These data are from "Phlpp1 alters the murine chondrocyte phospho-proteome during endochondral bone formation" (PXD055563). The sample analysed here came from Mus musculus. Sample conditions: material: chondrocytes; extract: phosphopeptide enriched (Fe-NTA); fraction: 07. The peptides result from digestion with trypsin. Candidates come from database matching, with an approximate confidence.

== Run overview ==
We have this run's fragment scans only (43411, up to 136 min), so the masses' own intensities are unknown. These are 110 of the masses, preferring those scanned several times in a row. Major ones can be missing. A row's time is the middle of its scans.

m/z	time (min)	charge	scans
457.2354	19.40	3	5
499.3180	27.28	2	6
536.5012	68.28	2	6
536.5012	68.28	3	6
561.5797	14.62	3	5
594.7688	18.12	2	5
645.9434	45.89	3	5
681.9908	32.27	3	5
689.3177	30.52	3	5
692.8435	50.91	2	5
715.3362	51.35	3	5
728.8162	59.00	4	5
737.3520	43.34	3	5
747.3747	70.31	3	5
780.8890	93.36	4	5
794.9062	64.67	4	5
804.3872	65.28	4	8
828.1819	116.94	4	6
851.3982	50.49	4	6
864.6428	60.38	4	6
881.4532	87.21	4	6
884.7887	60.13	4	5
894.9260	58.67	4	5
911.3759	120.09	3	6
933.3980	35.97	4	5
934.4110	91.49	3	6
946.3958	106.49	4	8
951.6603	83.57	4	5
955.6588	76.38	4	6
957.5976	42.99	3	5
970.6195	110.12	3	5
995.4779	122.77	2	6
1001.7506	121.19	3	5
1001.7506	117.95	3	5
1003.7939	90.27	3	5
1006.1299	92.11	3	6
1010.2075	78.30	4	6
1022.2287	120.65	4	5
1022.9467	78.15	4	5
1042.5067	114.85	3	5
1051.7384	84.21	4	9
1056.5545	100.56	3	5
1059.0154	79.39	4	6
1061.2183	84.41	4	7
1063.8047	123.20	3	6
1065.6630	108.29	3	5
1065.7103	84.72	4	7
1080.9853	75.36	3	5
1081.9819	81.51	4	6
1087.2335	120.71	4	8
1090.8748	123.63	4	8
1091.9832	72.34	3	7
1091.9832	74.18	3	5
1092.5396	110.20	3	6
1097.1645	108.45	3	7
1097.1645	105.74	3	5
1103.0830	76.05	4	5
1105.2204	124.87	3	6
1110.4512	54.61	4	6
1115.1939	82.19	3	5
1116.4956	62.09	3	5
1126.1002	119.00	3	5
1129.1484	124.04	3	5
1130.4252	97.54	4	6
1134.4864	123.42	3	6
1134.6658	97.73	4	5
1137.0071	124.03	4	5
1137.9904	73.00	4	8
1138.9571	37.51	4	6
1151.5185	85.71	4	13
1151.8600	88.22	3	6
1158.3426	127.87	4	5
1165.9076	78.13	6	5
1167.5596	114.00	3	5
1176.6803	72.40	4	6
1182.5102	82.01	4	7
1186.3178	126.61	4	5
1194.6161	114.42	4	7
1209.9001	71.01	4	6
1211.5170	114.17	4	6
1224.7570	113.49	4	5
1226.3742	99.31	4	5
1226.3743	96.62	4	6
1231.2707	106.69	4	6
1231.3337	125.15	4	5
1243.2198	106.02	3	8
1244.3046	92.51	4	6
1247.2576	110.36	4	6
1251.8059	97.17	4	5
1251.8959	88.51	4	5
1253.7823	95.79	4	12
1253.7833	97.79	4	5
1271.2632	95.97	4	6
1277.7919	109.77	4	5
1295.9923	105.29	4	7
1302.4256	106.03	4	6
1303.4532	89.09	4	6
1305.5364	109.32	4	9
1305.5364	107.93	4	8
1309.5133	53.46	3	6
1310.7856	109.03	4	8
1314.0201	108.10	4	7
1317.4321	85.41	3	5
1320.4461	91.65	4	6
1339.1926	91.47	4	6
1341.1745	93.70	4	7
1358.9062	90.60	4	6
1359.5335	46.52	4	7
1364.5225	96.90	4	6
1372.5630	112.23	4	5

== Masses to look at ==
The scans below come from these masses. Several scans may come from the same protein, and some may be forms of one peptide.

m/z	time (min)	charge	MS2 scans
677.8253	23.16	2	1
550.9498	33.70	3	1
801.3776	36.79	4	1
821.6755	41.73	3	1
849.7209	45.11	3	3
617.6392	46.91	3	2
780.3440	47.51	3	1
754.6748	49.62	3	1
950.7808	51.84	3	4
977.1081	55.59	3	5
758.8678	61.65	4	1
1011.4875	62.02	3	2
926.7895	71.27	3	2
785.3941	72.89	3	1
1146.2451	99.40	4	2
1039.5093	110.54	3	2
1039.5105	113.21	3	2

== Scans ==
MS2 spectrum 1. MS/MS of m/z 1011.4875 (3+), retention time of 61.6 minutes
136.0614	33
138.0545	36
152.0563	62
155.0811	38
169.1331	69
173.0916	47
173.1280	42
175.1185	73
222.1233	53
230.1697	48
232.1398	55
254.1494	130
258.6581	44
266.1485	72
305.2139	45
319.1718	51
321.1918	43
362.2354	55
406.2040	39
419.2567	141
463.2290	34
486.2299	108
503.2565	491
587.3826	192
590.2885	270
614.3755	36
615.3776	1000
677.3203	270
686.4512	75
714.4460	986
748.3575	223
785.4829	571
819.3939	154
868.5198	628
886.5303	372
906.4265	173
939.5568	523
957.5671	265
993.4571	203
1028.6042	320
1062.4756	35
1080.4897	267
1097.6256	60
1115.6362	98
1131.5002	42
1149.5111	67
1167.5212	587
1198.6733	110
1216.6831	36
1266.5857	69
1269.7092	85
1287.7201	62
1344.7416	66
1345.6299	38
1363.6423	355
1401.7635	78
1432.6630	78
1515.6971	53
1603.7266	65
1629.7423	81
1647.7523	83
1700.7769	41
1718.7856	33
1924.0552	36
Interpretation: (tmtpro)-GGPVVATAASTAGGTS(ph)PVSSSSAASSPSSGR
Confidence in the match: 98%
Other candidates: n/a
Protein: Krueppel-like factor 16 (Klf16, P58334)
Peak labels: 155.0811 -> internal GP, 173.0916 -> internal AT, 175.1185 -> y1, 232.1398 -> y2, 254.1494 -> internal GPV, 305.2139 -> cleaved tag, 319.1718 -> y3, 362.2354 -> b1, 406.2040 -> y4, 419.2567 -> b2, 486.2299 -> y5-NH3, 503.2565 -> y5, 587.3826 -> a4, 590.2885 -> y6, 615.3776 -> b4, 677.3203 -> y7, 686.4512 -> a5, 714.4460 -> b5, 748.3575 -> y8, 785.4829 -> b6, 819.3939 -> y9, 868.5198 -> b7-H2O, 886.5303 -> b7, 906.4265 -> y10, 939.5568 -> b8-H2O, 957.5671 -> b8, 993.4571 -> y11, 1028.6042 -> b9, 1062.4756 -> y12-H2O, 1080.4897 -> y12, 1097.6256 -> b10-H2O, 1115.6362 -> b10, 1149.5111 -> y13-H2O, 1167.5212 -> y13, 1198.6733 -> b11-H2O, 1216.6831 -> b11, 1266.5857 -> y14, 1269.7092 -> b12-H2O, 1287.7201 -> b12, 1344.7416 -> b13, 1345.6299 -> y15-H2O, 1363.6423 -> y15, 1401.7635 -> b14, 1432.6630 -> y16-H3PO4, 1647.7523 -> y19-H3PO4, 1718.7856 -> y20-H3PO4

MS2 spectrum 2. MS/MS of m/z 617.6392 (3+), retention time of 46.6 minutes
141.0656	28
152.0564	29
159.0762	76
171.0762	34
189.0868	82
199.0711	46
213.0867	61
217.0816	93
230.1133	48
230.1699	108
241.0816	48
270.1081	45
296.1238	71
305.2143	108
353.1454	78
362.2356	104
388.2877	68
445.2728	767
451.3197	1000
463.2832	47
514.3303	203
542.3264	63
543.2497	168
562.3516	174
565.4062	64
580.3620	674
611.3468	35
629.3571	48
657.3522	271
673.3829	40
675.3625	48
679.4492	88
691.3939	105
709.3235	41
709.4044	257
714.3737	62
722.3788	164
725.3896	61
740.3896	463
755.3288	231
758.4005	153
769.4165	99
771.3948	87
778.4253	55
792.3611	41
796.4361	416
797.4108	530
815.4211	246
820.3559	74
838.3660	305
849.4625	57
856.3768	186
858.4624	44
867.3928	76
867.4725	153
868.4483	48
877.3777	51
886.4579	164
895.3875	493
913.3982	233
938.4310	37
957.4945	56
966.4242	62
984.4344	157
Interpretation: (tmtpro)-GT(ph)PDTGAASEEK(tmtpro)
Confidence in the match: 99%
Other candidates: n/a
Protein: Eukaryotic translation initiation factor 5B (Eif5b, Q05D44)
Peak labels: 141.0656 -> internal TG-H2O, 159.0762 -> internal TG, 189.0868 -> internal DT-CO, 199.0711 -> internal DT-H2O, 213.0867 -> internal PD, 217.0816 -> internal DT, 230.1133 -> internal TGA, 305.2143 -> cleaved tag, 362.2356 -> b1, 445.2728 -> b2-H3PO4, 451.3197 -> y1, 542.3264 -> b3-H3PO4, 543.2497 -> b2, 562.3516 -> y2-H2O, 580.3620 -> y2, 657.3522 -> b4-H3PO4, 691.3939 -> y3-H2O, 709.4044 -> y3, 755.3288 -> b4, 758.4005 -> b5-H3PO4, 778.4253 -> y4-H2O, 796.4361 -> y4, 815.4211 -> b6-H3PO4, 838.3660 -> b5-H2O, 849.4625 -> y5-H2O, 856.3768 -> b5, 867.4725 -> y5, 886.4579 -> b7-H3PO4, 895.3875 -> b6-H2O, 913.3982 -> b6, 957.4945 -> b8-H3PO4, 966.4242 -> b7-H2O, 984.4344 -> b7

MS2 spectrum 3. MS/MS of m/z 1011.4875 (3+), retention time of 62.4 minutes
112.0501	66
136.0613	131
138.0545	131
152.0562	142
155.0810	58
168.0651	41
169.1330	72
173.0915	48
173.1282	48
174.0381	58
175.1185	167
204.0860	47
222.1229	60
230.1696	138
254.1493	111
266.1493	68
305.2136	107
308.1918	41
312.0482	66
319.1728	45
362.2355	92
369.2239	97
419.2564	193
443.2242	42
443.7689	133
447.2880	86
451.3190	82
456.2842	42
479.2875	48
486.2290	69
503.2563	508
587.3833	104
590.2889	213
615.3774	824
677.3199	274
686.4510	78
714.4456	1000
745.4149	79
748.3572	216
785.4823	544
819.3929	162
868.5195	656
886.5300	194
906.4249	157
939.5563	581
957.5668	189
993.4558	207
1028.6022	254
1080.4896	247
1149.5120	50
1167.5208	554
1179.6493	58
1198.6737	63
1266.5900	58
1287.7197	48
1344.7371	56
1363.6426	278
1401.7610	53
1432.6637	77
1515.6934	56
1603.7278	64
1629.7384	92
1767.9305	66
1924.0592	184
The same precursor as scan 1. Shared peaks include scan 1's y8, y9, y10, y11, y12, y13, y14 and y15.
Interpretation: (tmtpro)-GGPVVATAASTAGGTS(ph)PVSSSSAASSPSSGR
Confidence in the match: 95%
Other candidates: n/a
Protein: Krueppel-like factor 16 (Klf16, P58334)
Peak labels: 155.0810 -> internal GP, 173.0915 -> internal AT, 175.1185 -> y1, 254.1493 -> internal GPV, 305.2136 -> cleaved tag, 319.1728 -> y3, 362.2355 -> b1, 419.2564 -> b2, 486.2290 -> y5-NH3, 503.2563 -> y5, 587.3833 -> a4, 590.2889 -> y6, 615.3774 -> b4, 677.3199 -> y7, 686.4510 -> a5, 714.4456 -> b5, 748.3572 -> y8, 785.4823 -> b6, 819.3929 -> y9, 868.5195 -> b7-H2O, 886.5300 -> b7, 906.4249 -> y10, 939.5563 -> b8-H2O, 957.5668 -> b8, 993.4558 -> y11, 1028.6022 -> b9, 1080.4896 -> y12, 1149.5120 -> y13-H2O, 1167.5208 -> y13, 1198.6737 -> b11-H2O, 1266.5900 -> y14, 1287.7197 -> b12, 1344.7371 -> b13, 1363.6426 -> y15, 1401.7610 -> b14, 1432.6637 -> y16-H3PO4

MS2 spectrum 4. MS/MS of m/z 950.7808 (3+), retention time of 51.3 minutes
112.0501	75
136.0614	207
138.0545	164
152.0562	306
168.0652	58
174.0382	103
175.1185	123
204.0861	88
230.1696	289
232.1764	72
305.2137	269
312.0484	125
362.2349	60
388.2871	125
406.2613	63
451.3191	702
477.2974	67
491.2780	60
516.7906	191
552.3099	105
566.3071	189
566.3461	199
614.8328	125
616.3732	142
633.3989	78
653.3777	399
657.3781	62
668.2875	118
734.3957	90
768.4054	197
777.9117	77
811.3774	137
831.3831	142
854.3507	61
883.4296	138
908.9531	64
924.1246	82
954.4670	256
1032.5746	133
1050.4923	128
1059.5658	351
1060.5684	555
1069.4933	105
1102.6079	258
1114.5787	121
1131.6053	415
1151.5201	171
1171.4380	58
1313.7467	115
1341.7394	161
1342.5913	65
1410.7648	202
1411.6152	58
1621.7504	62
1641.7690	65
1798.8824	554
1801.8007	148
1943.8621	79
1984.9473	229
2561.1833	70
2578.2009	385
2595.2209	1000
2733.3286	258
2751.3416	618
Interpretation: (tmtpro)-TARPNSEAPLSGSEDADDS(ph)N(deam)K(tmtpro)
Confidence in the match: 90%
Other candidates: n/a
Protein: Eukaryotic translation initiation factor 5B (Eif5b, Q05D44)
Peak labels: 305.2137 -> cleaved tag, 406.2613 -> b1, 451.3191 -> y1, 477.2974 -> b2, 566.3071 -> b8^2, 566.3461 -> y2, 614.8328 -> b9^2, 616.3732 -> b3-NH3, 633.3989 -> b3, 734.3957 -> b12-H2O^2, 777.9117 -> b13-H2O^2, 811.3774 -> y13-H3PO4^2, 908.9531 -> b15^2, 1032.5746 -> a7, 1050.4923 -> b18-H2O^2, 1060.5684 -> b7, 1114.5787 -> b8-NH3, 1131.6053 -> b8, 1151.5201 -> b20-H3PO4^2, 1313.7467 -> a10, 1341.7394 -> b10, 1410.7648 -> b11-H2O, 1411.6152 -> y11-H3PO4, 1621.7504 -> y13-H3PO4, 1798.8824 -> b15-H2O, 1984.9473 -> b17-H2O

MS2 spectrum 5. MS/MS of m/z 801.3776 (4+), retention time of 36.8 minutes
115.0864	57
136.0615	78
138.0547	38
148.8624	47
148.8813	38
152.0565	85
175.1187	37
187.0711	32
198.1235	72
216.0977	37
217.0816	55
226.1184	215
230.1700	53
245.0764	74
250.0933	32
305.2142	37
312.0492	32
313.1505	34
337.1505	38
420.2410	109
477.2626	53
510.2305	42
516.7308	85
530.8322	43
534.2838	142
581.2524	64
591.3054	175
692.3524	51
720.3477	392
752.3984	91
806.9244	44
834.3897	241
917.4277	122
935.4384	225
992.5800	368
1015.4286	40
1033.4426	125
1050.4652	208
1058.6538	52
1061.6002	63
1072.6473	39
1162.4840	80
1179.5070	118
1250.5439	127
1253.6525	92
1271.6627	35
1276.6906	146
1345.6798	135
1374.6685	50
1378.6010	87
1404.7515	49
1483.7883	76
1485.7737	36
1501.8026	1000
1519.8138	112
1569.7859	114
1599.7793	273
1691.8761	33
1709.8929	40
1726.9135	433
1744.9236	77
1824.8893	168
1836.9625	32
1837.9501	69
Interpretation: (tmtpro)-DGGGENTDEAQPQPQSQS(ph)PSSNK(tmtpro)R
Confidence in the match: 98%
Other candidates: n/a
Protein: Serine/threonine-protein phosphatase 2A 56 kDa regulatory subunit (Ppp2r5d, Q7TNL5)
Peak labels: 175.1187 -> y1, 187.0711 -> internal GE, 198.1235 -> internal QP-CO, 216.0977 -> internal NT, 217.0816 -> internal TD, 226.1184 -> internal QP, 245.0764 -> internal DE, 305.2142 -> cleaved tag, 313.1505 -> internal PQS, 420.2410 -> b1, 477.2626 -> b2, 534.2838 -> b3, 591.3054 -> b4, 692.3524 -> a5, 720.3477 -> b5, 834.3897 -> b6, 917.4277 -> b7-H2O, 935.4384 -> b7, 992.5800 -> y6, 1033.4426 -> b8-NH3, 1050.4652 -> b8, 1061.6002 -> y7-H3PO4, 1162.4840 -> b9-NH3, 1179.5070 -> b9, 1250.5439 -> b10, 1276.6906 -> y9-H3PO4, 1374.6685 -> y9, 1378.6010 -> b11, 1404.7515 -> y10-H3PO4, 1501.8026 -> y11-H3PO4, 1599.7793 -> y11, 1726.9135 -> y13-H3PO4, 1824.8893 -> y13

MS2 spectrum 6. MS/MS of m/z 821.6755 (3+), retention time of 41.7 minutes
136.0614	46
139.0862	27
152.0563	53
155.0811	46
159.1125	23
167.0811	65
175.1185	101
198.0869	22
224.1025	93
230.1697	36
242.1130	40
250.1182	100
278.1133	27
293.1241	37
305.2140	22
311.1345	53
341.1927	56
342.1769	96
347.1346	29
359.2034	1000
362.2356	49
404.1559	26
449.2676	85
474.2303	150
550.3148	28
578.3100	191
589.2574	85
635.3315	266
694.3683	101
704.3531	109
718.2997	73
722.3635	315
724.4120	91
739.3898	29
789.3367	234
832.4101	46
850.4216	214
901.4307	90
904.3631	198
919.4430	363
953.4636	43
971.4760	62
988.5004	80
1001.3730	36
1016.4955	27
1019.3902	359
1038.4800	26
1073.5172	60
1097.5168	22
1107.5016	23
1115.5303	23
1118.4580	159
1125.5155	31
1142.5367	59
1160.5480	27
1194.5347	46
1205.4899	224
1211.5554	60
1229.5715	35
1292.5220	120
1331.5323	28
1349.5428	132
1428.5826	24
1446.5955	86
Interpretation: (tmtpro)-GSEGSQS(ph)PGSSVDDAEDDPSR
Confidence in the match: 99%
Other candidates: n/a
Protein: Zinc finger protein ZFPM1 (Zfpm1, O35615)
Peak labels: 155.0811 -> internal PG, 175.1185 -> y1, 224.1025 -> internal PGS-H2O, 242.1130 -> internal PGS, 305.2140 -> cleaved tag, 341.1927 -> y3-H2O, 342.1769 -> y3-NH3, 359.2034 -> y3, 362.2356 -> b1, 449.2676 -> b2, 474.2303 -> y4, 550.3148 -> a3, 578.3100 -> b3, 589.2574 -> y5, 635.3315 -> b4, 694.3683 -> a5, 704.3531 -> b5-H2O, 718.2997 -> y6, 722.3635 -> b5, 789.3367 -> y7, 832.4101 -> b6-H2O, 850.4216 -> b6, 904.3631 -> y8, 919.4430 -> b7-H3PO4, 1001.3730 -> y9-H2O, 1016.4955 -> b8-H3PO4, 1019.3902 -> y9, 1073.5172 -> b9-H3PO4, 1118.4580 -> y10, 1160.5480 -> b10-H3PO4, 1205.4899 -> y11, 1292.5220 -> y12, 1331.5323 -> y13-H2O, 1349.5428 -> y13, 1428.5826 -> y14-H2O, 1446.5955 -> y14

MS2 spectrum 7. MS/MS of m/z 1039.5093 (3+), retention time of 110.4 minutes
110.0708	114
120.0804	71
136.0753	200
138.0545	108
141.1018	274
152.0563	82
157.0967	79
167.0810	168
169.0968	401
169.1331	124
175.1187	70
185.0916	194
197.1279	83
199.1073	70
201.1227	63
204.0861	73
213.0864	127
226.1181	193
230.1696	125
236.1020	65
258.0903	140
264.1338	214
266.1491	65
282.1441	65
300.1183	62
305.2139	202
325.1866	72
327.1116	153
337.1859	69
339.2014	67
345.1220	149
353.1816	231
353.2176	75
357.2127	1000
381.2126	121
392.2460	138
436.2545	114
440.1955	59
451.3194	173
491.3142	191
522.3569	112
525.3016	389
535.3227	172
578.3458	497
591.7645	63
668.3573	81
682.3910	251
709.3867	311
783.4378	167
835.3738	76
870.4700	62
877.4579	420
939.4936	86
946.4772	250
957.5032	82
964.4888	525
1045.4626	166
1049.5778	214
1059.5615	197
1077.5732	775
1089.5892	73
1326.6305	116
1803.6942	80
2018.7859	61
Interpretation: (tmtpro)-SVSPSDSLPC(cam)SLAGS(ph)PTPSPVPSPAPAGL
Confidence in the match: 45%
Other candidates: (tmtpro)-SVSPSDSLPC(cam)SLAGSPT(ph)PSPVPSPAPAGL (25%); (tmtpro)-SVSPSDSLPC(cam)S(ph)LAGSPTPSPVPSPAPAGL (15%); (tmtpro)-SVSPSDSLPC(cam)SLAGSPTPS(ph)PVPSPAPAGL (5%)
The doubt is over which residue is modified.
Protein: Krueppel-like factor 16 (Klf16, P58334)
Peak labels (first sequence): 141.1018 -> internal PA-CO, 157.0967 -> internal SP-CO, 167.0810 -> internal SP-H2O, 169.0968 -> internal PA, 169.1331 -> internal PV-CO, 185.0916 -> internal SP, 197.1279 -> internal PV, 199.1073 -> internal PT, 201.1227 -> internal SL, 226.1181 -> internal PAG, 258.0903 -> internal PC(cam), 264.1338 -> internal PSP-H2O, 266.1491 -> internal PAP, 282.1441 -> internal PSP, 300.1183 -> internal PSD, 305.2139 -> cleaved tag, 327.1116 -> internal PC(cam)S-H2O, 337.1859 -> internal PAPA, 339.2014 -> y4-H2O, 345.1220 -> internal PC(cam)S, 353.1816 -> internal PSPA, 357.2127 -> y4, 381.2126 -> internal PSPV, 392.2460 -> b1, 491.3142 -> b2, 525.3016 -> y6, 578.3458 -> b3, 709.3867 -> y8, 877.4579 -> b6, 946.4772 -> b7-H2O, 964.4888 -> b7, 1049.5778 -> a8, 1059.5615 -> b8-H2O, 1077.5732 -> b8, 1089.5892 -> y12

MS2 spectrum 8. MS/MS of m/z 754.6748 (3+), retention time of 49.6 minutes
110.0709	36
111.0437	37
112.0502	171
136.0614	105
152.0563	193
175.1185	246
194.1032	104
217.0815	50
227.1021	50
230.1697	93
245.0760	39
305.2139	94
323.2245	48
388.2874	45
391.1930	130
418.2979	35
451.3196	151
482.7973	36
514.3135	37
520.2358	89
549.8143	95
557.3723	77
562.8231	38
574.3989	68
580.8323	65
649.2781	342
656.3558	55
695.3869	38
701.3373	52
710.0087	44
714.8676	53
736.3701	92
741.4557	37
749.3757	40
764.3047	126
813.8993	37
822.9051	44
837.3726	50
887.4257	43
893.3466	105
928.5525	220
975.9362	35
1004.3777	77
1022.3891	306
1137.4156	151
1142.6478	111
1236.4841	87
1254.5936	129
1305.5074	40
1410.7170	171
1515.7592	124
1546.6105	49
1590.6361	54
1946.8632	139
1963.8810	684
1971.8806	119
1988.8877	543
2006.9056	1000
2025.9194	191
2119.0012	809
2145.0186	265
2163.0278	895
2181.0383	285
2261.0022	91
Interpretation: (tmtpro)-LRPSTS(ph)VDEEDEESER
Confidence in the match: 85%
Other candidates: (tmtpro)-LRPST(ph)SVDEEDEESER (5%)
The doubt is over which residue is modified.
Protein: Histone-lysine N-methyltransferase SETD1B (Setd1b, Q8CFT2)
Peak labels (first sequence): 175.1185 -> y1, 305.2139 -> cleaved tag, 391.1930 -> y3, 418.2979 -> b1, 514.3135 -> b7-H3PO4^2, 520.2358 -> y4, 557.3723 -> b2-NH3, 574.3989 -> b2, 649.2781 -> y5, 741.4557 -> b4-NH3, 764.3047 -> y6, 822.9051 -> b12-H3PO4^2, 887.4257 -> b13-H3PO4^2, 893.3466 -> y7, 928.5525 -> b6-H3PO4, 1004.3777 -> y8-H2O, 1022.3891 -> y8, 1137.4156 -> y9, 1142.6478 -> b8-H3PO4, 1236.4841 -> y10, 1305.5074 -> y11-H3PO4, 1515.7592 -> b11-H3PO4, 1590.6361 -> y14-H3PO4

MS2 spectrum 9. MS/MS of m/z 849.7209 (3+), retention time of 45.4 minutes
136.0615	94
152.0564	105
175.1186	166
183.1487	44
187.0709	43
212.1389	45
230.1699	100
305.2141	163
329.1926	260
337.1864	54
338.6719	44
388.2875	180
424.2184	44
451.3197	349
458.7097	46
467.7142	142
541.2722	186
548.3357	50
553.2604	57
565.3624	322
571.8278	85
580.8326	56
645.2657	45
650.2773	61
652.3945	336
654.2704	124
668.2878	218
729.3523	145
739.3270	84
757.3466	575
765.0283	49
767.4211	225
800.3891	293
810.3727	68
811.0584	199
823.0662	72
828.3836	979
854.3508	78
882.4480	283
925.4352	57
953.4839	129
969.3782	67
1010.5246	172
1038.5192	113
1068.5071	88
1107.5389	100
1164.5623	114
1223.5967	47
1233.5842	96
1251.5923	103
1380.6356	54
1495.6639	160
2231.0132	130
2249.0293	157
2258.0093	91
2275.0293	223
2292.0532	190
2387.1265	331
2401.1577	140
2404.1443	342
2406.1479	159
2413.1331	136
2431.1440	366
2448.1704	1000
Interpretation: (tmtpro)-LRPS(ph)TSVDEEDEESERER
Confidence in the match: 25%
Other candidates: (tmtpro)-LRPSTS(ph)VDEEDEESERER (20%); (tmtpro)-LRPST(ph)SVDEEDEESERER (15%)
The doubt is over which residue is modified.
Protein: Histone-lysine N-methyltransferase SETD1B (Setd1b, Q8CFT2), if the peptide is right
Peak labels (first sequence): 175.1186 -> y1, 305.2141 -> cleaved tag, 338.6719 -> y5^2, 458.7097 -> y7-H2O^2, 467.7142 -> y7^2, 571.8278 -> b8-H3PO4^2, 645.2657 -> y10-H2O^2, 654.2704 -> y10^2, 1223.5967 -> b8-NH3, 2275.0293 -> b17-H3PO4

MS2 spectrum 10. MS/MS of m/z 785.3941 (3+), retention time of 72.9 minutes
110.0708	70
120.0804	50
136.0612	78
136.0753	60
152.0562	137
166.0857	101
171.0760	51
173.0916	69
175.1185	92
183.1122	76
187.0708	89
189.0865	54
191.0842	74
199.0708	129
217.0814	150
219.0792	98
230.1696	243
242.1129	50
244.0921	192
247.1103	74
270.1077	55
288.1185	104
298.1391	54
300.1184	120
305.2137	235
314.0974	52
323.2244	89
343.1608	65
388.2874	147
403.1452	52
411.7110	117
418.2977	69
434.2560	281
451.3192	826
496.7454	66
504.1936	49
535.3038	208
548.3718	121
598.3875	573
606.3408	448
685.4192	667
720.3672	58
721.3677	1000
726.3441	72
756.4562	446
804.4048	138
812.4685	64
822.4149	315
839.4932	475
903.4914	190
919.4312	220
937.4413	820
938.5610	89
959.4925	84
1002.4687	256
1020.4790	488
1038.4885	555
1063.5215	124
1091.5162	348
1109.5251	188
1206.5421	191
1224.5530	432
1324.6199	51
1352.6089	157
Interpretation: (tmtpro)-ETADTDTADQVM(ox)ASFK(tmtpro)
Confidence in the match: 99%
Other candidates: n/a
Protein: Alpha-actinin-1 (Actn1, Q7TPR4)
Peak labels: 120.0804 -> immonium F, 173.0916 -> internal TA, 187.0708 -> internal AD, 189.0865 -> internal DT-CO, 191.0842 -> internal M(ox)A-CO, 199.0708 -> internal DT-H2O, 217.0814 -> internal DT, 219.0792 -> internal M(ox)A, 244.0921 -> internal DQ, 247.1103 -> internal VM(ox), 270.1077 -> internal TAD-H2O, 288.1185 -> internal TAD, 305.2137 -> cleaved tag, 343.1608 -> internal DQV, 403.1452 -> internal ADTD, 434.2560 -> b1, 451.3192 -> y1, 535.3038 -> b2, 598.3875 -> y2, 606.3408 -> b3, 685.4192 -> y3, 721.3677 -> b4, 756.4562 -> y4, 804.4048 -> b5-H2O, 822.4149 -> b5, 839.4932 -> y5-CH4SO, 903.4914 -> y5, 919.4312 -> b6-H2O, 937.4413 -> b6, 938.5610 -> y6-CH4SO, 1020.4790 -> b7-H2O, 1038.4885 -> b7, 1091.5162 -> b8-H2O, 1109.5251 -> b8, 1206.5421 -> b9-H2O, 1224.5530 -> b9, 1324.6199 -> a10, 1352.6089 -> b10

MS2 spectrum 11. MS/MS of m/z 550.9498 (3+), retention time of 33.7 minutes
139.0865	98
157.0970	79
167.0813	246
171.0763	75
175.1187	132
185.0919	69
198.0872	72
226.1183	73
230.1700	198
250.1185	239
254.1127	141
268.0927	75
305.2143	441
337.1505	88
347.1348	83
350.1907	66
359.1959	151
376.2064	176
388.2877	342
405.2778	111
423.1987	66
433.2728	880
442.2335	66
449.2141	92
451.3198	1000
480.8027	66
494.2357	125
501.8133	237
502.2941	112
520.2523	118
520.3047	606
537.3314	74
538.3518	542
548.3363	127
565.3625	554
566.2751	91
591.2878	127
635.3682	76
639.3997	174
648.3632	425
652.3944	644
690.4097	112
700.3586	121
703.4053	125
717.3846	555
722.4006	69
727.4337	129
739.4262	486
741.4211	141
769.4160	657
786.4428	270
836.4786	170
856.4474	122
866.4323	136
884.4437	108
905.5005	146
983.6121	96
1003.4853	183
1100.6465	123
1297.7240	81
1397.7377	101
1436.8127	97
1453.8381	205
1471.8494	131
Interpretation: (tmtpro)-QSQS(ph)PSSNK(tmtpro)
Confidence in the match: 99%
Other candidates: n/a
Protein: Serine/threonine-protein phosphatase 2A 56 kDa regulatory subunit (Ppp2r5d, Q7TNL5)
Peak labels: 157.0970 -> internal PS-CO, 167.0813 -> internal PS-H2O, 185.0919 -> internal PS, 305.2143 -> cleaved tag, 405.2778 -> a1, 433.2728 -> b1, 451.3198 -> y1, 502.2941 -> b2-H2O, 520.3047 -> b2, 548.3363 -> y2-NH3, 565.3625 -> y2, 566.2751 -> y7^2, 635.3682 -> y3-NH3, 648.3632 -> b3, 652.3944 -> y3, 717.3846 -> b4-H3PO4, 722.4006 -> y4-NH3, 739.4262 -> y4, 836.4786 -> y5, 905.5005 -> y6-H3PO4, 1003.4853 -> y6

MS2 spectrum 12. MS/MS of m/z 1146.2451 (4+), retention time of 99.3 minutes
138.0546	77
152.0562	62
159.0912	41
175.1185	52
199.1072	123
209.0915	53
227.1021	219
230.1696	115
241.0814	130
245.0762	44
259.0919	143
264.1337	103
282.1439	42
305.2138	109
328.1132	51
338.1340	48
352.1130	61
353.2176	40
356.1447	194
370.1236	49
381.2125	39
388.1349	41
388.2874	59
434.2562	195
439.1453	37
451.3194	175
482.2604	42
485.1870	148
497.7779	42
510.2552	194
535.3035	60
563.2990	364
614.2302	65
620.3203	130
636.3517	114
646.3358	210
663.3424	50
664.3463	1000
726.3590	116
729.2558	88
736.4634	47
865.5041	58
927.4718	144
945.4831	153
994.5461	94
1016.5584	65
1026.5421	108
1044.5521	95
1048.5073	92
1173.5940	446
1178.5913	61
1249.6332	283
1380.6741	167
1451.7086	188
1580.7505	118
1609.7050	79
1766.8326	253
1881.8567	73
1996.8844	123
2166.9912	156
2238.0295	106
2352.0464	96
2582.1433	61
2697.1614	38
Interpretation: (tmtpro)-EETPPSVEPEEEEDTEDAGLDDWEAMAS(ph)DEEREK(tmtpro)
Confidence in the match: 99%
Other candidates: n/a
Protein: Eukaryotic translation initiation factor 5B (Eif5b, Q05D44)
Peak labels: 159.0912 -> immonium W, 199.1072 -> internal TP, 209.0915 -> internal EP-H2O, 227.1021 -> internal EP, 241.0814 -> internal EE-H2O, 245.0762 -> internal ED, 259.0919 -> internal EE, 264.1337 -> internal PPS-H2O, 282.1439 -> internal PPS, 305.2138 -> cleaved tag, 338.1340 -> internal EPE-H2O, 356.1447 -> internal EPE, 370.1236 -> internal EEE-H2O, 381.2125 -> internal PPSV, 388.1349 -> internal EEE, 434.2562 -> b1, 451.3194 -> y1, 485.1870 -> internal EPEE, 497.7779 -> y5^2, 510.2552 -> internal PPSVE, 535.3035 -> a2, 563.2990 -> b2, 614.2302 -> internal PEEEE, 636.3517 -> a3, 646.3358 -> b3-H2O, 664.3463 -> b3, 726.3590 -> y10-H3PO4^2, 729.2558 -> internal PEEEED, 736.4634 -> y3, 865.5041 -> y4, 927.4718 -> b6-H2O, 945.4831 -> b6, 994.5461 -> y5, 1016.5584 -> a7, 1026.5421 -> b7-H2O, 1044.5521 -> b7, 1173.5940 -> b8, 1178.5913 -> y7-H3PO4, 1249.6332 -> y8-H3PO4, 1380.6741 -> y9-H3PO4, 1451.7086 -> y10-H3PO4, 1580.7505 -> y11-H3PO4, 1766.8326 -> y12-H3PO4, 1881.8567 -> y13-H3PO4, 1996.8844 -> y14-H3PO4, 2166.9912 -> y16-H3PO4, 2238.0295 -> y17-H3PO4

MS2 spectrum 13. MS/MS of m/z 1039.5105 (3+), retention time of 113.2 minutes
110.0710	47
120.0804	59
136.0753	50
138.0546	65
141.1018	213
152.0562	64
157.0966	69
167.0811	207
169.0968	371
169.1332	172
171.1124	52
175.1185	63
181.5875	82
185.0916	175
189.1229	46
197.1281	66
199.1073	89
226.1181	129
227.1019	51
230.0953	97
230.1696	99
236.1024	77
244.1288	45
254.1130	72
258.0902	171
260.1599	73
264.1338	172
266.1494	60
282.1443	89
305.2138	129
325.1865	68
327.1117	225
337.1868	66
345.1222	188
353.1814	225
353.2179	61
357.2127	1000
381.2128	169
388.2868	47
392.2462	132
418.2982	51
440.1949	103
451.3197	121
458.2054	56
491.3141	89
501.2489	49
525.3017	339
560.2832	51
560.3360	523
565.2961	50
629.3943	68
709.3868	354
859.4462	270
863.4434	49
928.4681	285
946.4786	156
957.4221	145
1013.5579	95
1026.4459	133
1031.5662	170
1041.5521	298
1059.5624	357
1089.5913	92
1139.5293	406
Interpretation: (tmtpro)-SVS(ph)PSDSLPC(cam)SLAGSPTPSPVPSPAPAGL
Confidence in the match: 85%
Other candidates: n/a
Protein: Krueppel-like factor 16 (Klf16, P58334)
Peak labels: 141.1018 -> internal PA-CO, 157.0966 -> internal PS-CO, 167.0811 -> internal PS-H2O, 169.0968 -> internal PA, 169.1332 -> internal PV-CO, 171.1124 -> y2-H2O, 185.0916 -> internal PS, 189.1229 -> y2, 197.1281 -> internal PV, 199.1073 -> internal PT, 226.1181 -> internal PAG, 230.0953 -> internal PC(cam)-CO, 258.0902 -> internal PC(cam), 260.1599 -> y3, 264.1338 -> internal PSP-H2O, 266.1494 -> internal PAP, 282.1443 -> internal PSP, 305.2138 -> cleaved tag, 327.1117 -> internal PC(cam)S-H2O, 337.1868 -> internal PAPA, 345.1222 -> internal PC(cam)S, 353.1814 -> internal PSPA, 357.2127 -> y4, 381.2128 -> internal PSPV, 392.2462 -> b1, 458.2054 -> internal SLPC(cam), 491.3141 -> b2, 525.3017 -> y6, 560.3360 -> b3-H3PO4, 565.2961 -> internal PSPVPS, 709.3868 -> y8, 859.4462 -> b6-H3PO4, 946.4786 -> b7-H3PO4, 957.4221 -> b6, 1026.4459 -> b7-H2O, 1059.5624 -> b8-H3PO4, 1089.5913 -> y12, 1139.5293 -> b8-H2O

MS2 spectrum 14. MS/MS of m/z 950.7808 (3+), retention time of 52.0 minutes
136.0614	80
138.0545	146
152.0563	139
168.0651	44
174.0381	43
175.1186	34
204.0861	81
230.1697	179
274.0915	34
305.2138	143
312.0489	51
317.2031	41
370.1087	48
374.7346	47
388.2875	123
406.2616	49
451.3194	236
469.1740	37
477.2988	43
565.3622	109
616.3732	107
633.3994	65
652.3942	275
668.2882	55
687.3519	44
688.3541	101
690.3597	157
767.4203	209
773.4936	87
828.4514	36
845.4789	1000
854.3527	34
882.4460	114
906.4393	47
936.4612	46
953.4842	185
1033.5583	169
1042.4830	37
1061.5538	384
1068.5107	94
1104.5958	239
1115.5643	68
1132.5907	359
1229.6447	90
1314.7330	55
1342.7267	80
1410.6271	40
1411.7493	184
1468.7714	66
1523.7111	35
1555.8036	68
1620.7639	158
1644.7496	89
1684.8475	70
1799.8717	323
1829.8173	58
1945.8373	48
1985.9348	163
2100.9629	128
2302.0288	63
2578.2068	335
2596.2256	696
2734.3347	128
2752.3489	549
The same precursor as scan 4. A modification may sit on another residue here, which would move the fragments between the two sites. The peaks in common include that scan's b1, b2, b3 and y1.
Interpretation: (tmtpro)-TARPN(deam)S(ph)EAPLSGSEDADDSNK(tmtpro)
Confidence in the match: 90%
Other candidates: n/a
Protein: Eukaryotic translation initiation factor 5B (Eif5b, Q05D44)
Peak labels: 305.2138 -> cleaved tag, 317.2031 -> b3^2, 406.2616 -> b1, 451.3194 -> y1, 477.2988 -> b2, 565.3622 -> y2, 616.3732 -> b3-NH3, 633.3994 -> b3, 652.3942 -> y3, 767.4203 -> y4, 828.4514 -> b5-NH3, 845.4789 -> b5, 882.4460 -> y5, 936.4612 -> y6-NH3, 953.4842 -> y6, 1068.5107 -> y7, 1410.6271 -> y11-H2O, 1411.7493 -> b11-H3PO4, 1468.7714 -> b12-H3PO4, 1523.7111 -> y12-H2O, 1555.8036 -> b13-H3PO4, 1620.7639 -> y13-H2O, 1684.8475 -> b14-H3PO4, 1799.8717 -> b15-H3PO4, 1985.9348 -> b17-H3PO4, 2100.9629 -> b18-H3PO4, 2302.0288 -> b20-H3PO4

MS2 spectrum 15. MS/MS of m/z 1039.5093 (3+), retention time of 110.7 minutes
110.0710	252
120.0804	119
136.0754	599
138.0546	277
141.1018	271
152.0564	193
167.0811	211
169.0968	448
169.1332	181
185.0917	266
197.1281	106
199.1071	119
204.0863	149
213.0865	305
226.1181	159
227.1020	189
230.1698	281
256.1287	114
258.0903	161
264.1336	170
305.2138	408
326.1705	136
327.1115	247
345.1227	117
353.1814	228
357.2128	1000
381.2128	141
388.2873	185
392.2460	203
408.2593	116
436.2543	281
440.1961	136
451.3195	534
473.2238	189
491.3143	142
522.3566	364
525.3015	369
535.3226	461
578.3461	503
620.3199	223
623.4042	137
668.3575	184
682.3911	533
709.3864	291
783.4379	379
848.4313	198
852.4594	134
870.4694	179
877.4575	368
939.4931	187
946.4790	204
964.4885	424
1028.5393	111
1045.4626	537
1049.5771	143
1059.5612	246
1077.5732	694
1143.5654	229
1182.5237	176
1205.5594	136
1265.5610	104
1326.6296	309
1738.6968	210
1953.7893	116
Interpretation: (tmtpro)-SVSPSDSLPC(cam)SLAGSPTPS(ph)PVPSPAPAGL
Confidence in the match: 35%
Other candidates: (tmtpro)-SVSPSDSLPC(cam)SLAGS(ph)PTPSPVPSPAPAGL (30%); (tmtpro)-SVSPSDSLPC(cam)SLAGSPT(ph)PSPVPSPAPAGL (15%); (tmtpro)-SVSPSDSLPC(cam)S(ph)LAGSPTPSPVPSPAPAGL (10%)
The doubt is over which residue is modified.
Protein: Krueppel-like factor 16 (Klf16, P58334)
Peak labels (first sequence): 226.1181 -> internal PAG, 256.1287 -> internal SPA, 305.2138 -> cleaved tag, 327.1115 -> internal PC(cam)S-H2O, 345.1227 -> internal PC(cam)S, 353.1814 -> internal PSPA, 357.2128 -> y4, 381.2128 -> internal PVPS, 392.2460 -> b1, 491.3143 -> b2, 525.3015 -> y6, 578.3461 -> b3, 709.3864 -> y8, 877.4575 -> b6, 946.4790 -> b7-H2O, 964.4885 -> b7, 1049.5771 -> a8, 1059.5612 -> b8-H2O, 1077.5732 -> b8

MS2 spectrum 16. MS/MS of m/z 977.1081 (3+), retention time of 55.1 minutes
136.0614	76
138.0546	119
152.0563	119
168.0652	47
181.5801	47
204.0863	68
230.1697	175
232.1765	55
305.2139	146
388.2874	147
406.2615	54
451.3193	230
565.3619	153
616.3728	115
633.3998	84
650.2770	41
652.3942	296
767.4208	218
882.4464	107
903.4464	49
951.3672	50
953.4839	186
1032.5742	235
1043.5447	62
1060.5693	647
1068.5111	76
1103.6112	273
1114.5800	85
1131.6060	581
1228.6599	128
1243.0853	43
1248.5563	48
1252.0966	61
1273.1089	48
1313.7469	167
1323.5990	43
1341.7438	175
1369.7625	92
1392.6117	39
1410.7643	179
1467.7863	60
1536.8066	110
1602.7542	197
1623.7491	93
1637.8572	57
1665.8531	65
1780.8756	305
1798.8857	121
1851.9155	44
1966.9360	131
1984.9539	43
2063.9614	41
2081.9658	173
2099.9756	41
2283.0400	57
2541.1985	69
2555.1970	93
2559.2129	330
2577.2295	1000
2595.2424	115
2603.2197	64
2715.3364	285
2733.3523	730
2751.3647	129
Against scan 4, the neutral mass is about 78.98 Da heavier. Recurring here: that scan's b1, b3, b7, b8, b10 and y1.
Interpretation: (tmtpro)-TARPNSEAPLS(ph)GS(ph)EDADDSNK(tmtpro)
Confidence in the match: 99%
Other candidates: n/a
Protein: Eukaryotic translation initiation factor 5B (Eif5b, Q05D44)
Peak labels: 305.2139 -> cleaved tag, 406.2615 -> b1, 451.3193 -> y1, 565.3619 -> y2, 616.3728 -> b3-NH3, 633.3998 -> b3, 652.3942 -> y3, 767.4208 -> y4, 882.4464 -> y5, 953.4839 -> y6, 1032.5742 -> a7, 1043.5447 -> b7-NH3, 1060.5693 -> b7, 1068.5111 -> y7, 1103.6112 -> a8, 1114.5800 -> b8-NH3, 1131.6060 -> b8, 1228.6599 -> b9, 1313.7469 -> a10, 1323.5990 -> y10-H3PO4, 1341.7438 -> b10, 1410.7643 -> b11-H3PO4, 1467.7863 -> b12-H3PO4

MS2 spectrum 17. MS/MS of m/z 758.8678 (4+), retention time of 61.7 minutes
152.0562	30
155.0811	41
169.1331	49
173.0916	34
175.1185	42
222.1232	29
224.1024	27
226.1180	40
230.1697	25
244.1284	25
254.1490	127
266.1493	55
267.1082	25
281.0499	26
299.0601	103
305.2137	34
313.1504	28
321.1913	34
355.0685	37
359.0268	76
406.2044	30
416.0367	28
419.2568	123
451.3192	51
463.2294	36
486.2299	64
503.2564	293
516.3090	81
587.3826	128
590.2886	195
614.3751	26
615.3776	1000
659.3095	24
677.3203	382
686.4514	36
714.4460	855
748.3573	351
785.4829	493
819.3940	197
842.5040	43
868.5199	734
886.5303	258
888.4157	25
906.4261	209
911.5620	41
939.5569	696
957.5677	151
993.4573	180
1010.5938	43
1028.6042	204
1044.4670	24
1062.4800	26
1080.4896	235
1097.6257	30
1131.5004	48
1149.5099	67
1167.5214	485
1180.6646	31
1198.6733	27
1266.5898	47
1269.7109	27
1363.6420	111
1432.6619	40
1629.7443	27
The same neutral mass as scan 1, at another charge and at about the same time. Shared peaks include that scan's y8, y9, y10, y11, y12, y13, y14 and y15.
Interpretation: (tmtpro)-GGPVVATAASTAGGTS(ph)PVSSSSAASSPSSGR
Confidence in the match: 65%
Other candidates: (tmtpro)-GGPVVATAAS(ph)TAGGTSPVSSSSAASSPSSGR (20%); (tmtpro)-GGPVVATAAST(ph)AGGTSPVSSSSAASSPSSGR (10%)
The doubt is over which residue is modified.
Protein: Krueppel-like factor 16 (Klf16, P58334)
Peak labels (first sequence): 155.0811 -> internal GP, 173.0916 -> internal AT, 175.1185 -> y1, 226.1180 -> internal ATA-H2O, 244.1284 -> internal ATA, 254.1490 -> internal GPV, 305.2137 -> cleaved tag, 406.2044 -> y4, 419.2568 -> b2, 486.2299 -> y5-NH3, 503.2564 -> y5, 516.3090 -> b3, 587.3826 -> a4, 590.2886 -> y6, 615.3776 -> b4, 659.3095 -> y7-H2O, 677.3203 -> y7, 686.4514 -> a5, 714.4460 -> b5, 748.3573 -> y8, 785.4829 -> b6, 819.3940 -> y9, 868.5199 -> b7-H2O, 886.5303 -> b7, 888.4157 -> y10-H2O, 906.4261 -> y10, 939.5569 -> b8-H2O, 957.5677 -> b8, 993.4573 -> y11, 1010.5938 -> b9-H2O, 1028.6042 -> b9, 1062.4800 -> y12-H2O, 1080.4896 -> y12, 1097.6257 -> b10-H2O, 1149.5099 -> y13-H2O, 1167.5214 -> y13, 1198.6733 -> b11-H2O, 1266.5898 -> y14, 1269.7109 -> b12-H2O, 1363.6420 -> y15, 1432.6619 -> y16-H3PO4

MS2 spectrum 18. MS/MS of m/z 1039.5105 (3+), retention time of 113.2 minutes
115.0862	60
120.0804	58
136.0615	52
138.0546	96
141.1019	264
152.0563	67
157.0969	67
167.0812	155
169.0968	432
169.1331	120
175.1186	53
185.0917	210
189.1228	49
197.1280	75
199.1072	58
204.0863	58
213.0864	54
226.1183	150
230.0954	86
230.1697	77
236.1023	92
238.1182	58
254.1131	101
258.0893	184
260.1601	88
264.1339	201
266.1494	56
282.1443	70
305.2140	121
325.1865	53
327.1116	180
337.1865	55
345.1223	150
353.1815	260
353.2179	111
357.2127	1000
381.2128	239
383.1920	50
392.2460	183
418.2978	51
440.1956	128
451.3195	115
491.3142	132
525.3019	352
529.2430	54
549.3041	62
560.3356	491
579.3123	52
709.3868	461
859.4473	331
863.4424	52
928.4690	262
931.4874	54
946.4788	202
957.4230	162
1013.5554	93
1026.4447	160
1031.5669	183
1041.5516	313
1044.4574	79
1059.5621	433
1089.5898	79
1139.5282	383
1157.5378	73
The same precursor as scan 13 and at about the same time. Recurring here: that scan's b2, b6, y2, y3, y4, y6, y8 and y12.
Interpretation: (tmtpro)-SVS(ph)PSDSLPC(cam)SLAGSPTPSPVPSPAPAGL
Confidence in the match: 85%
Other candidates: n/a
Protein: Krueppel-like factor 16 (Klf16, P58334)
Peak labels: 141.1019 -> internal PA-CO, 157.0969 -> internal PS-CO, 167.0812 -> internal PS-H2O, 169.0968 -> internal PA, 169.1331 -> internal PV-CO, 185.0917 -> internal PS, 189.1228 -> y2, 197.1280 -> internal PV, 199.1072 -> internal PT, 226.1183 -> internal PAG, 230.0954 -> internal PC(cam)-CO, 258.0893 -> internal PC(cam), 260.1601 -> y3, 264.1339 -> internal PSP-H2O, 266.1494 -> internal PAP, 282.1443 -> internal PSP, 305.2140 -> cleaved tag, 327.1116 -> internal PC(cam)S-H2O, 337.1865 -> internal PAPA, 345.1223 -> internal PC(cam)S, 353.1815 -> internal PSPA, 357.2127 -> y4, 381.2128 -> internal PSPV, 383.1920 -> internal SPTP, 392.2460 -> b1, 491.3142 -> b2, 525.3019 -> y6, 529.2430 -> internal PC(cam)SLA, 549.3041 -> internal PVPSPA, 560.3356 -> b3-H3PO4, 579.3123 -> internal PTPSPV, 709.3868 -> y8, 859.4473 -> b6-H3PO4, 946.4788 -> b7-H3PO4, 957.4230 -> b6, 1026.4447 -> b7-H2O, 1044.4574 -> b7, 1059.5621 -> b8-H3PO4, 1089.5898 -> y12, 1139.5282 -> b8-H2O, 1157.5378 -> b8

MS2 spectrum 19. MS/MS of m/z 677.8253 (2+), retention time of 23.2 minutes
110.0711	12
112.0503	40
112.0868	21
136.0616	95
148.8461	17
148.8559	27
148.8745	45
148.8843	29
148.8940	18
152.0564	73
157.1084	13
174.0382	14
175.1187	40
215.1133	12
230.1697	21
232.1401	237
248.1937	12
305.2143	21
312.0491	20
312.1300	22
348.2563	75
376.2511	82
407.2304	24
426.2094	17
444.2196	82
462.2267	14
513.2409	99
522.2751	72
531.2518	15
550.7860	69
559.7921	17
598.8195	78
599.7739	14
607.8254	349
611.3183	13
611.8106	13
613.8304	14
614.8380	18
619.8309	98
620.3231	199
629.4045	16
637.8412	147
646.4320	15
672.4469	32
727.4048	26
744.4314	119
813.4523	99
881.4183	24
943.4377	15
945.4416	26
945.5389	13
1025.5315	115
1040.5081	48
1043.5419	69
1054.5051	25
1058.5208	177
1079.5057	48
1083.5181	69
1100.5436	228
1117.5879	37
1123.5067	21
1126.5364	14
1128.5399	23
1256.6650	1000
Interpretation: (tmtpro)-APRDS(ph)PDGR
Confidence in the match: 99%
Other candidates: n/a
Protein: Zinc finger protein ZFPM1 (Zfpm1, O35615)
Peak labels: 112.0868 -> immonium R-NH3, 157.1084 -> y1-H2O, 175.1187 -> y1, 215.1133 -> y2-NH3, 232.1401 -> y2, 305.2143 -> cleaved tag, 348.2563 -> a1, 376.2511 -> b1, 407.2304 -> b5-H3PO4^2, 426.2094 -> y4-H2O, 444.2196 -> y4, 513.2409 -> y5-H3PO4, 629.4045 -> b3, 727.4048 -> b4-NH3, 744.4314 -> b4, 813.4523 -> b5-H3PO4, 881.4183 -> y8-H3PO4, 1025.5315 -> b7-H3PO4, 1123.5067 -> b7

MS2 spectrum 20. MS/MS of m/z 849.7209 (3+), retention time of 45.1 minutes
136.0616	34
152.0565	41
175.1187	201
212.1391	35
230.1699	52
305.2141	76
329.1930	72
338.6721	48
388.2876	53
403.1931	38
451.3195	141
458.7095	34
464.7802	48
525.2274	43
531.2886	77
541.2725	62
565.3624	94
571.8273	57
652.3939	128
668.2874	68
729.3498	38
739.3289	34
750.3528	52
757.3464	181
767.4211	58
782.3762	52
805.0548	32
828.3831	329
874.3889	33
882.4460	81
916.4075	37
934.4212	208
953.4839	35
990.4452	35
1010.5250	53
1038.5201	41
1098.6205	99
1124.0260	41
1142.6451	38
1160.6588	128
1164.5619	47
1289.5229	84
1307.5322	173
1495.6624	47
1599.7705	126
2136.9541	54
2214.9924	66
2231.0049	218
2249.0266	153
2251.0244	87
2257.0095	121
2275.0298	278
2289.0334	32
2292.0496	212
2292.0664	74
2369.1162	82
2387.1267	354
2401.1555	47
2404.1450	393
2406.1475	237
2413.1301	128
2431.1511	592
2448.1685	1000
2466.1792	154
Interpretation: (tmtpro)-LRPSTS(ph)VDEEDEESERER
Confidence in the match: 45%
Other candidates: (tmtpro)-LRPS(ph)TSVDEEDEESERER (25%); (tmtpro)-LRPST(ph)SVDEEDEESERER (15%)
The doubt is over which residue is modified.
Protein: Histone-lysine N-methyltransferase SETD1B (Setd1b, Q8CFT2)
Peak labels (first sequence): 175.1187 -> y1, 305.2141 -> cleaved tag, 338.6721 -> y5^2, 403.1931 -> y6^2, 458.7095 -> y7-H2O^2, 464.7802 -> b6-H3PO4^2, 525.2274 -> y8^2, 571.8273 -> b8-H3PO4^2, 916.4075 -> y7-H2O, 934.4212 -> y7, 1142.6451 -> b8-H3PO4, 1289.5229 -> y10-H2O, 1307.5322 -> y10

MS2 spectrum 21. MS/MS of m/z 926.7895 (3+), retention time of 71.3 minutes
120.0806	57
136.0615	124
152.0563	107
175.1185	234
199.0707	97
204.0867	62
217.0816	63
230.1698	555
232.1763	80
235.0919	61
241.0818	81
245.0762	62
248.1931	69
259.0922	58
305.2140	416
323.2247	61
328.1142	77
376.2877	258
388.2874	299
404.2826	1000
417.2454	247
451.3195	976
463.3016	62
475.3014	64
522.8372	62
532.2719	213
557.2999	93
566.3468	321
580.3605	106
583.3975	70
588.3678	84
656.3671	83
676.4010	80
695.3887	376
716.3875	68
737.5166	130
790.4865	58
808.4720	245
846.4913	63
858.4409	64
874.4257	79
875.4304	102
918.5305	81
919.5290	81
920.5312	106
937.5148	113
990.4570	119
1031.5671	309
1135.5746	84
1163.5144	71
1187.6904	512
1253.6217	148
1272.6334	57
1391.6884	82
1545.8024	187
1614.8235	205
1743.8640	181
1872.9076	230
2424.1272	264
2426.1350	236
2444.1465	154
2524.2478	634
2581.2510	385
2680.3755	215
Interpretation: (tmtpro)-K(tmtpro)TSFDENDS(ph)EELEDK(tmtpro)
Confidence in the match: 99%
Other candidates: n/a
Protein: Eukaryotic translation initiation factor 5B (Eif5b, Q05D44)
Peak labels: 120.0806 -> immonium F, 305.2140 -> cleaved tag, 451.3195 -> y1, 463.3016 -> b3^2, 566.3468 -> y2, 695.3887 -> y3, 737.5166 -> b1, 808.4720 -> y4, 937.5148 -> y5, 1135.5746 -> y7-H3PO4, 1187.6904 -> b5, 1545.8024 -> b8, 1614.8235 -> b9-H3PO4, 1743.8640 -> b10-H3PO4, 1872.9076 -> b11-H3PO4

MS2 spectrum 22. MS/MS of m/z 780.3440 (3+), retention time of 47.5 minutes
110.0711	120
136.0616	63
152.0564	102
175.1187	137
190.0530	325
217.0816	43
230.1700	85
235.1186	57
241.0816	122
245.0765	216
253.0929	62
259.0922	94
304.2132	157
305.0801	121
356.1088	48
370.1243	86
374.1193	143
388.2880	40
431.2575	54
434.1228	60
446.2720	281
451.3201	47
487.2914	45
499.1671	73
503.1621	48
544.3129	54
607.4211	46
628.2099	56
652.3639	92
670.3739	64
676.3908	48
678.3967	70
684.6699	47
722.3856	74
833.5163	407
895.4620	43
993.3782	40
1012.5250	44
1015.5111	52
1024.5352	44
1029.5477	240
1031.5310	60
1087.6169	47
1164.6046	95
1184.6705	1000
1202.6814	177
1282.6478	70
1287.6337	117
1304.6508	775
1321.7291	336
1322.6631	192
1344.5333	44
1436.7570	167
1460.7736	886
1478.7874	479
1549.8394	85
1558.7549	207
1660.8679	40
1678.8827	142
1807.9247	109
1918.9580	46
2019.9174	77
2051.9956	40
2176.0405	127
Interpretation: (ac)-M(ox)DEEELDHPNAS(ph)PEK(tmtpro)R
Confidence in the match: 99%
Other candidates: n/a
Protein: Isoform 2 of Putative pre-mRNA-splicing factor ATP-dependent RNA helicase DHX32 (Dhx32, Q8BZS9-2) (or a close relative)
Peak labels: 110.0711 -> immonium H, 175.1187 -> y1, 190.0530 -> b1, 241.0816 -> b2-CH4SO, 304.2132 -> y2^2, 305.0801 -> b2, 356.1088 -> internal DEE-H2O, 370.1243 -> b3-CH4SO, 374.1193 -> internal DEE, 434.1228 -> b3, 487.2914 -> y6-H3PO4^2, 499.1671 -> b4-CH4SO, 503.1621 -> internal DEEE, 544.3129 -> y7-H3PO4^2, 607.4211 -> y2, 628.2099 -> b5-CH4SO, 833.5163 -> y4, 993.3782 -> b8-CH4SO, 1087.6169 -> y7-H3PO4, 1184.6705 -> y8-H3PO4, 1282.6478 -> y8, 1321.7291 -> y9-H3PO4, 1436.7570 -> y10-H3PO4, 1549.8394 -> y11-H3PO4, 1678.8827 -> y12-H3PO4, 1807.9247 -> y13-H3PO4, 2051.9956 -> y15-H3PO4

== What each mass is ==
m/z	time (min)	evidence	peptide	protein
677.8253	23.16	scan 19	(tmtpro)-APRDS(ph)PDGR	Zfpm1
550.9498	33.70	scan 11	(tmtpro)-QSQS(ph)PSSNK(tmtpro)	Ppp2r5d
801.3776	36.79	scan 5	(tmtpro)-DGGGENTDEAQPQPQSQS(ph)PSSNK(tmtpro)R	Ppp2r5d
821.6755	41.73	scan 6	(tmtpro)-GSEGSQS(ph)PGSSVDDAEDDPSR	Zfpm1
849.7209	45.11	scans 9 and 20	(tmtpro)-LRPSTS(ph)VDEEDEESERER (site uncertain)	Setd1b
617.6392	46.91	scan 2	(tmtpro)-GT(ph)PDTGAASEEK(tmtpro)	Eif5b
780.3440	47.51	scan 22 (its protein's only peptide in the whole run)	(ac)-M(ox)DEEELDHPNAS(ph)PEK(tmtpro)R	Dhx32 (or a close relative) (rests on one peptide)
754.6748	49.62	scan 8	(tmtpro)-LRPSTS(ph)VDEEDEESER (site uncertain)	Setd1b
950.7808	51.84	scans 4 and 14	(tmtpro)-TARPN(deam)S(ph)EAPLSGSEDADDSNK(tmtpro)	Eif5b
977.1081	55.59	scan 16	(tmtpro)-TARPNSEAPLS(ph)GS(ph)EDADDSNK(tmtpro)	Eif5b
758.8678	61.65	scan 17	(tmtpro)-GGPVVATAASTAGGTS(ph)PVSSSSAASSPSSGR (site uncertain)	Klf16
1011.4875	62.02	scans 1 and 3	(tmtpro)-GGPVVATAASTAGGTS(ph)PVSSSSAASSPSSGR	Klf16
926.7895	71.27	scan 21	(tmtpro)-K(tmtpro)TSFDENDS(ph)EELEDK(tmtpro)	Eif5b
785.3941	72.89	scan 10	(tmtpro)-ETADTDTADQVM(ox)ASFK(tmtpro)	Actn1
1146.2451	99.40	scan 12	(tmtpro)-EETPPSVEPEEEEDTEDAGLDDWEAMAS(ph)DEEREK(tmtpro)	Eif5b
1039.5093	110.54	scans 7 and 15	(tmtpro)-SVSPSDSLPC(cam)SLAGS(ph)PTPSPVPSPAPAGL (site uncertain)	Klf16
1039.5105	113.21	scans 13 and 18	(tmtpro)-SVS(ph)PSDSLPC(cam)SLAGSPTPSPVPSPAPAGL	Klf16

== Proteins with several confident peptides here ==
- Scans 1, 3, 7, 13, 15, 17 and 18: 2 peptides of Krueppel-like factor 16 (Klf16, P58334). These scans cover residues 88-118 and 223-251 of its 251 residues.
- Scans 2, 4, 12, 14, 16 and 21: 4 peptides of Eukaryotic translation initiation factor 5B (Eif5b, Q05D44). These scans cover residues 106-120, 127-147, 286-297 and 483-516 of its 1216 residues.
- Scans 5 and 11: 2 peptides of Serine/threonine-protein phosphatase 2A 56 kDa regulatory subunit (Ppp2r5d, Q7TNL5). These scans cover residues 28-51 of its 595 residues.
- Scans 6 and 19: 2 peptides of Zinc finger protein ZFPM1 (Zfpm1, O35615). These scans cover residues 675-695 and 913-921 of its 995 residues.
- Scans 8 and 20: 2 peptides of Histone-lysine N-methyltransferase SETD1B (Setd1b, Q8CFT2). These scans cover residues 972-989 of its 1985 residues. Scan 9 may belong here too.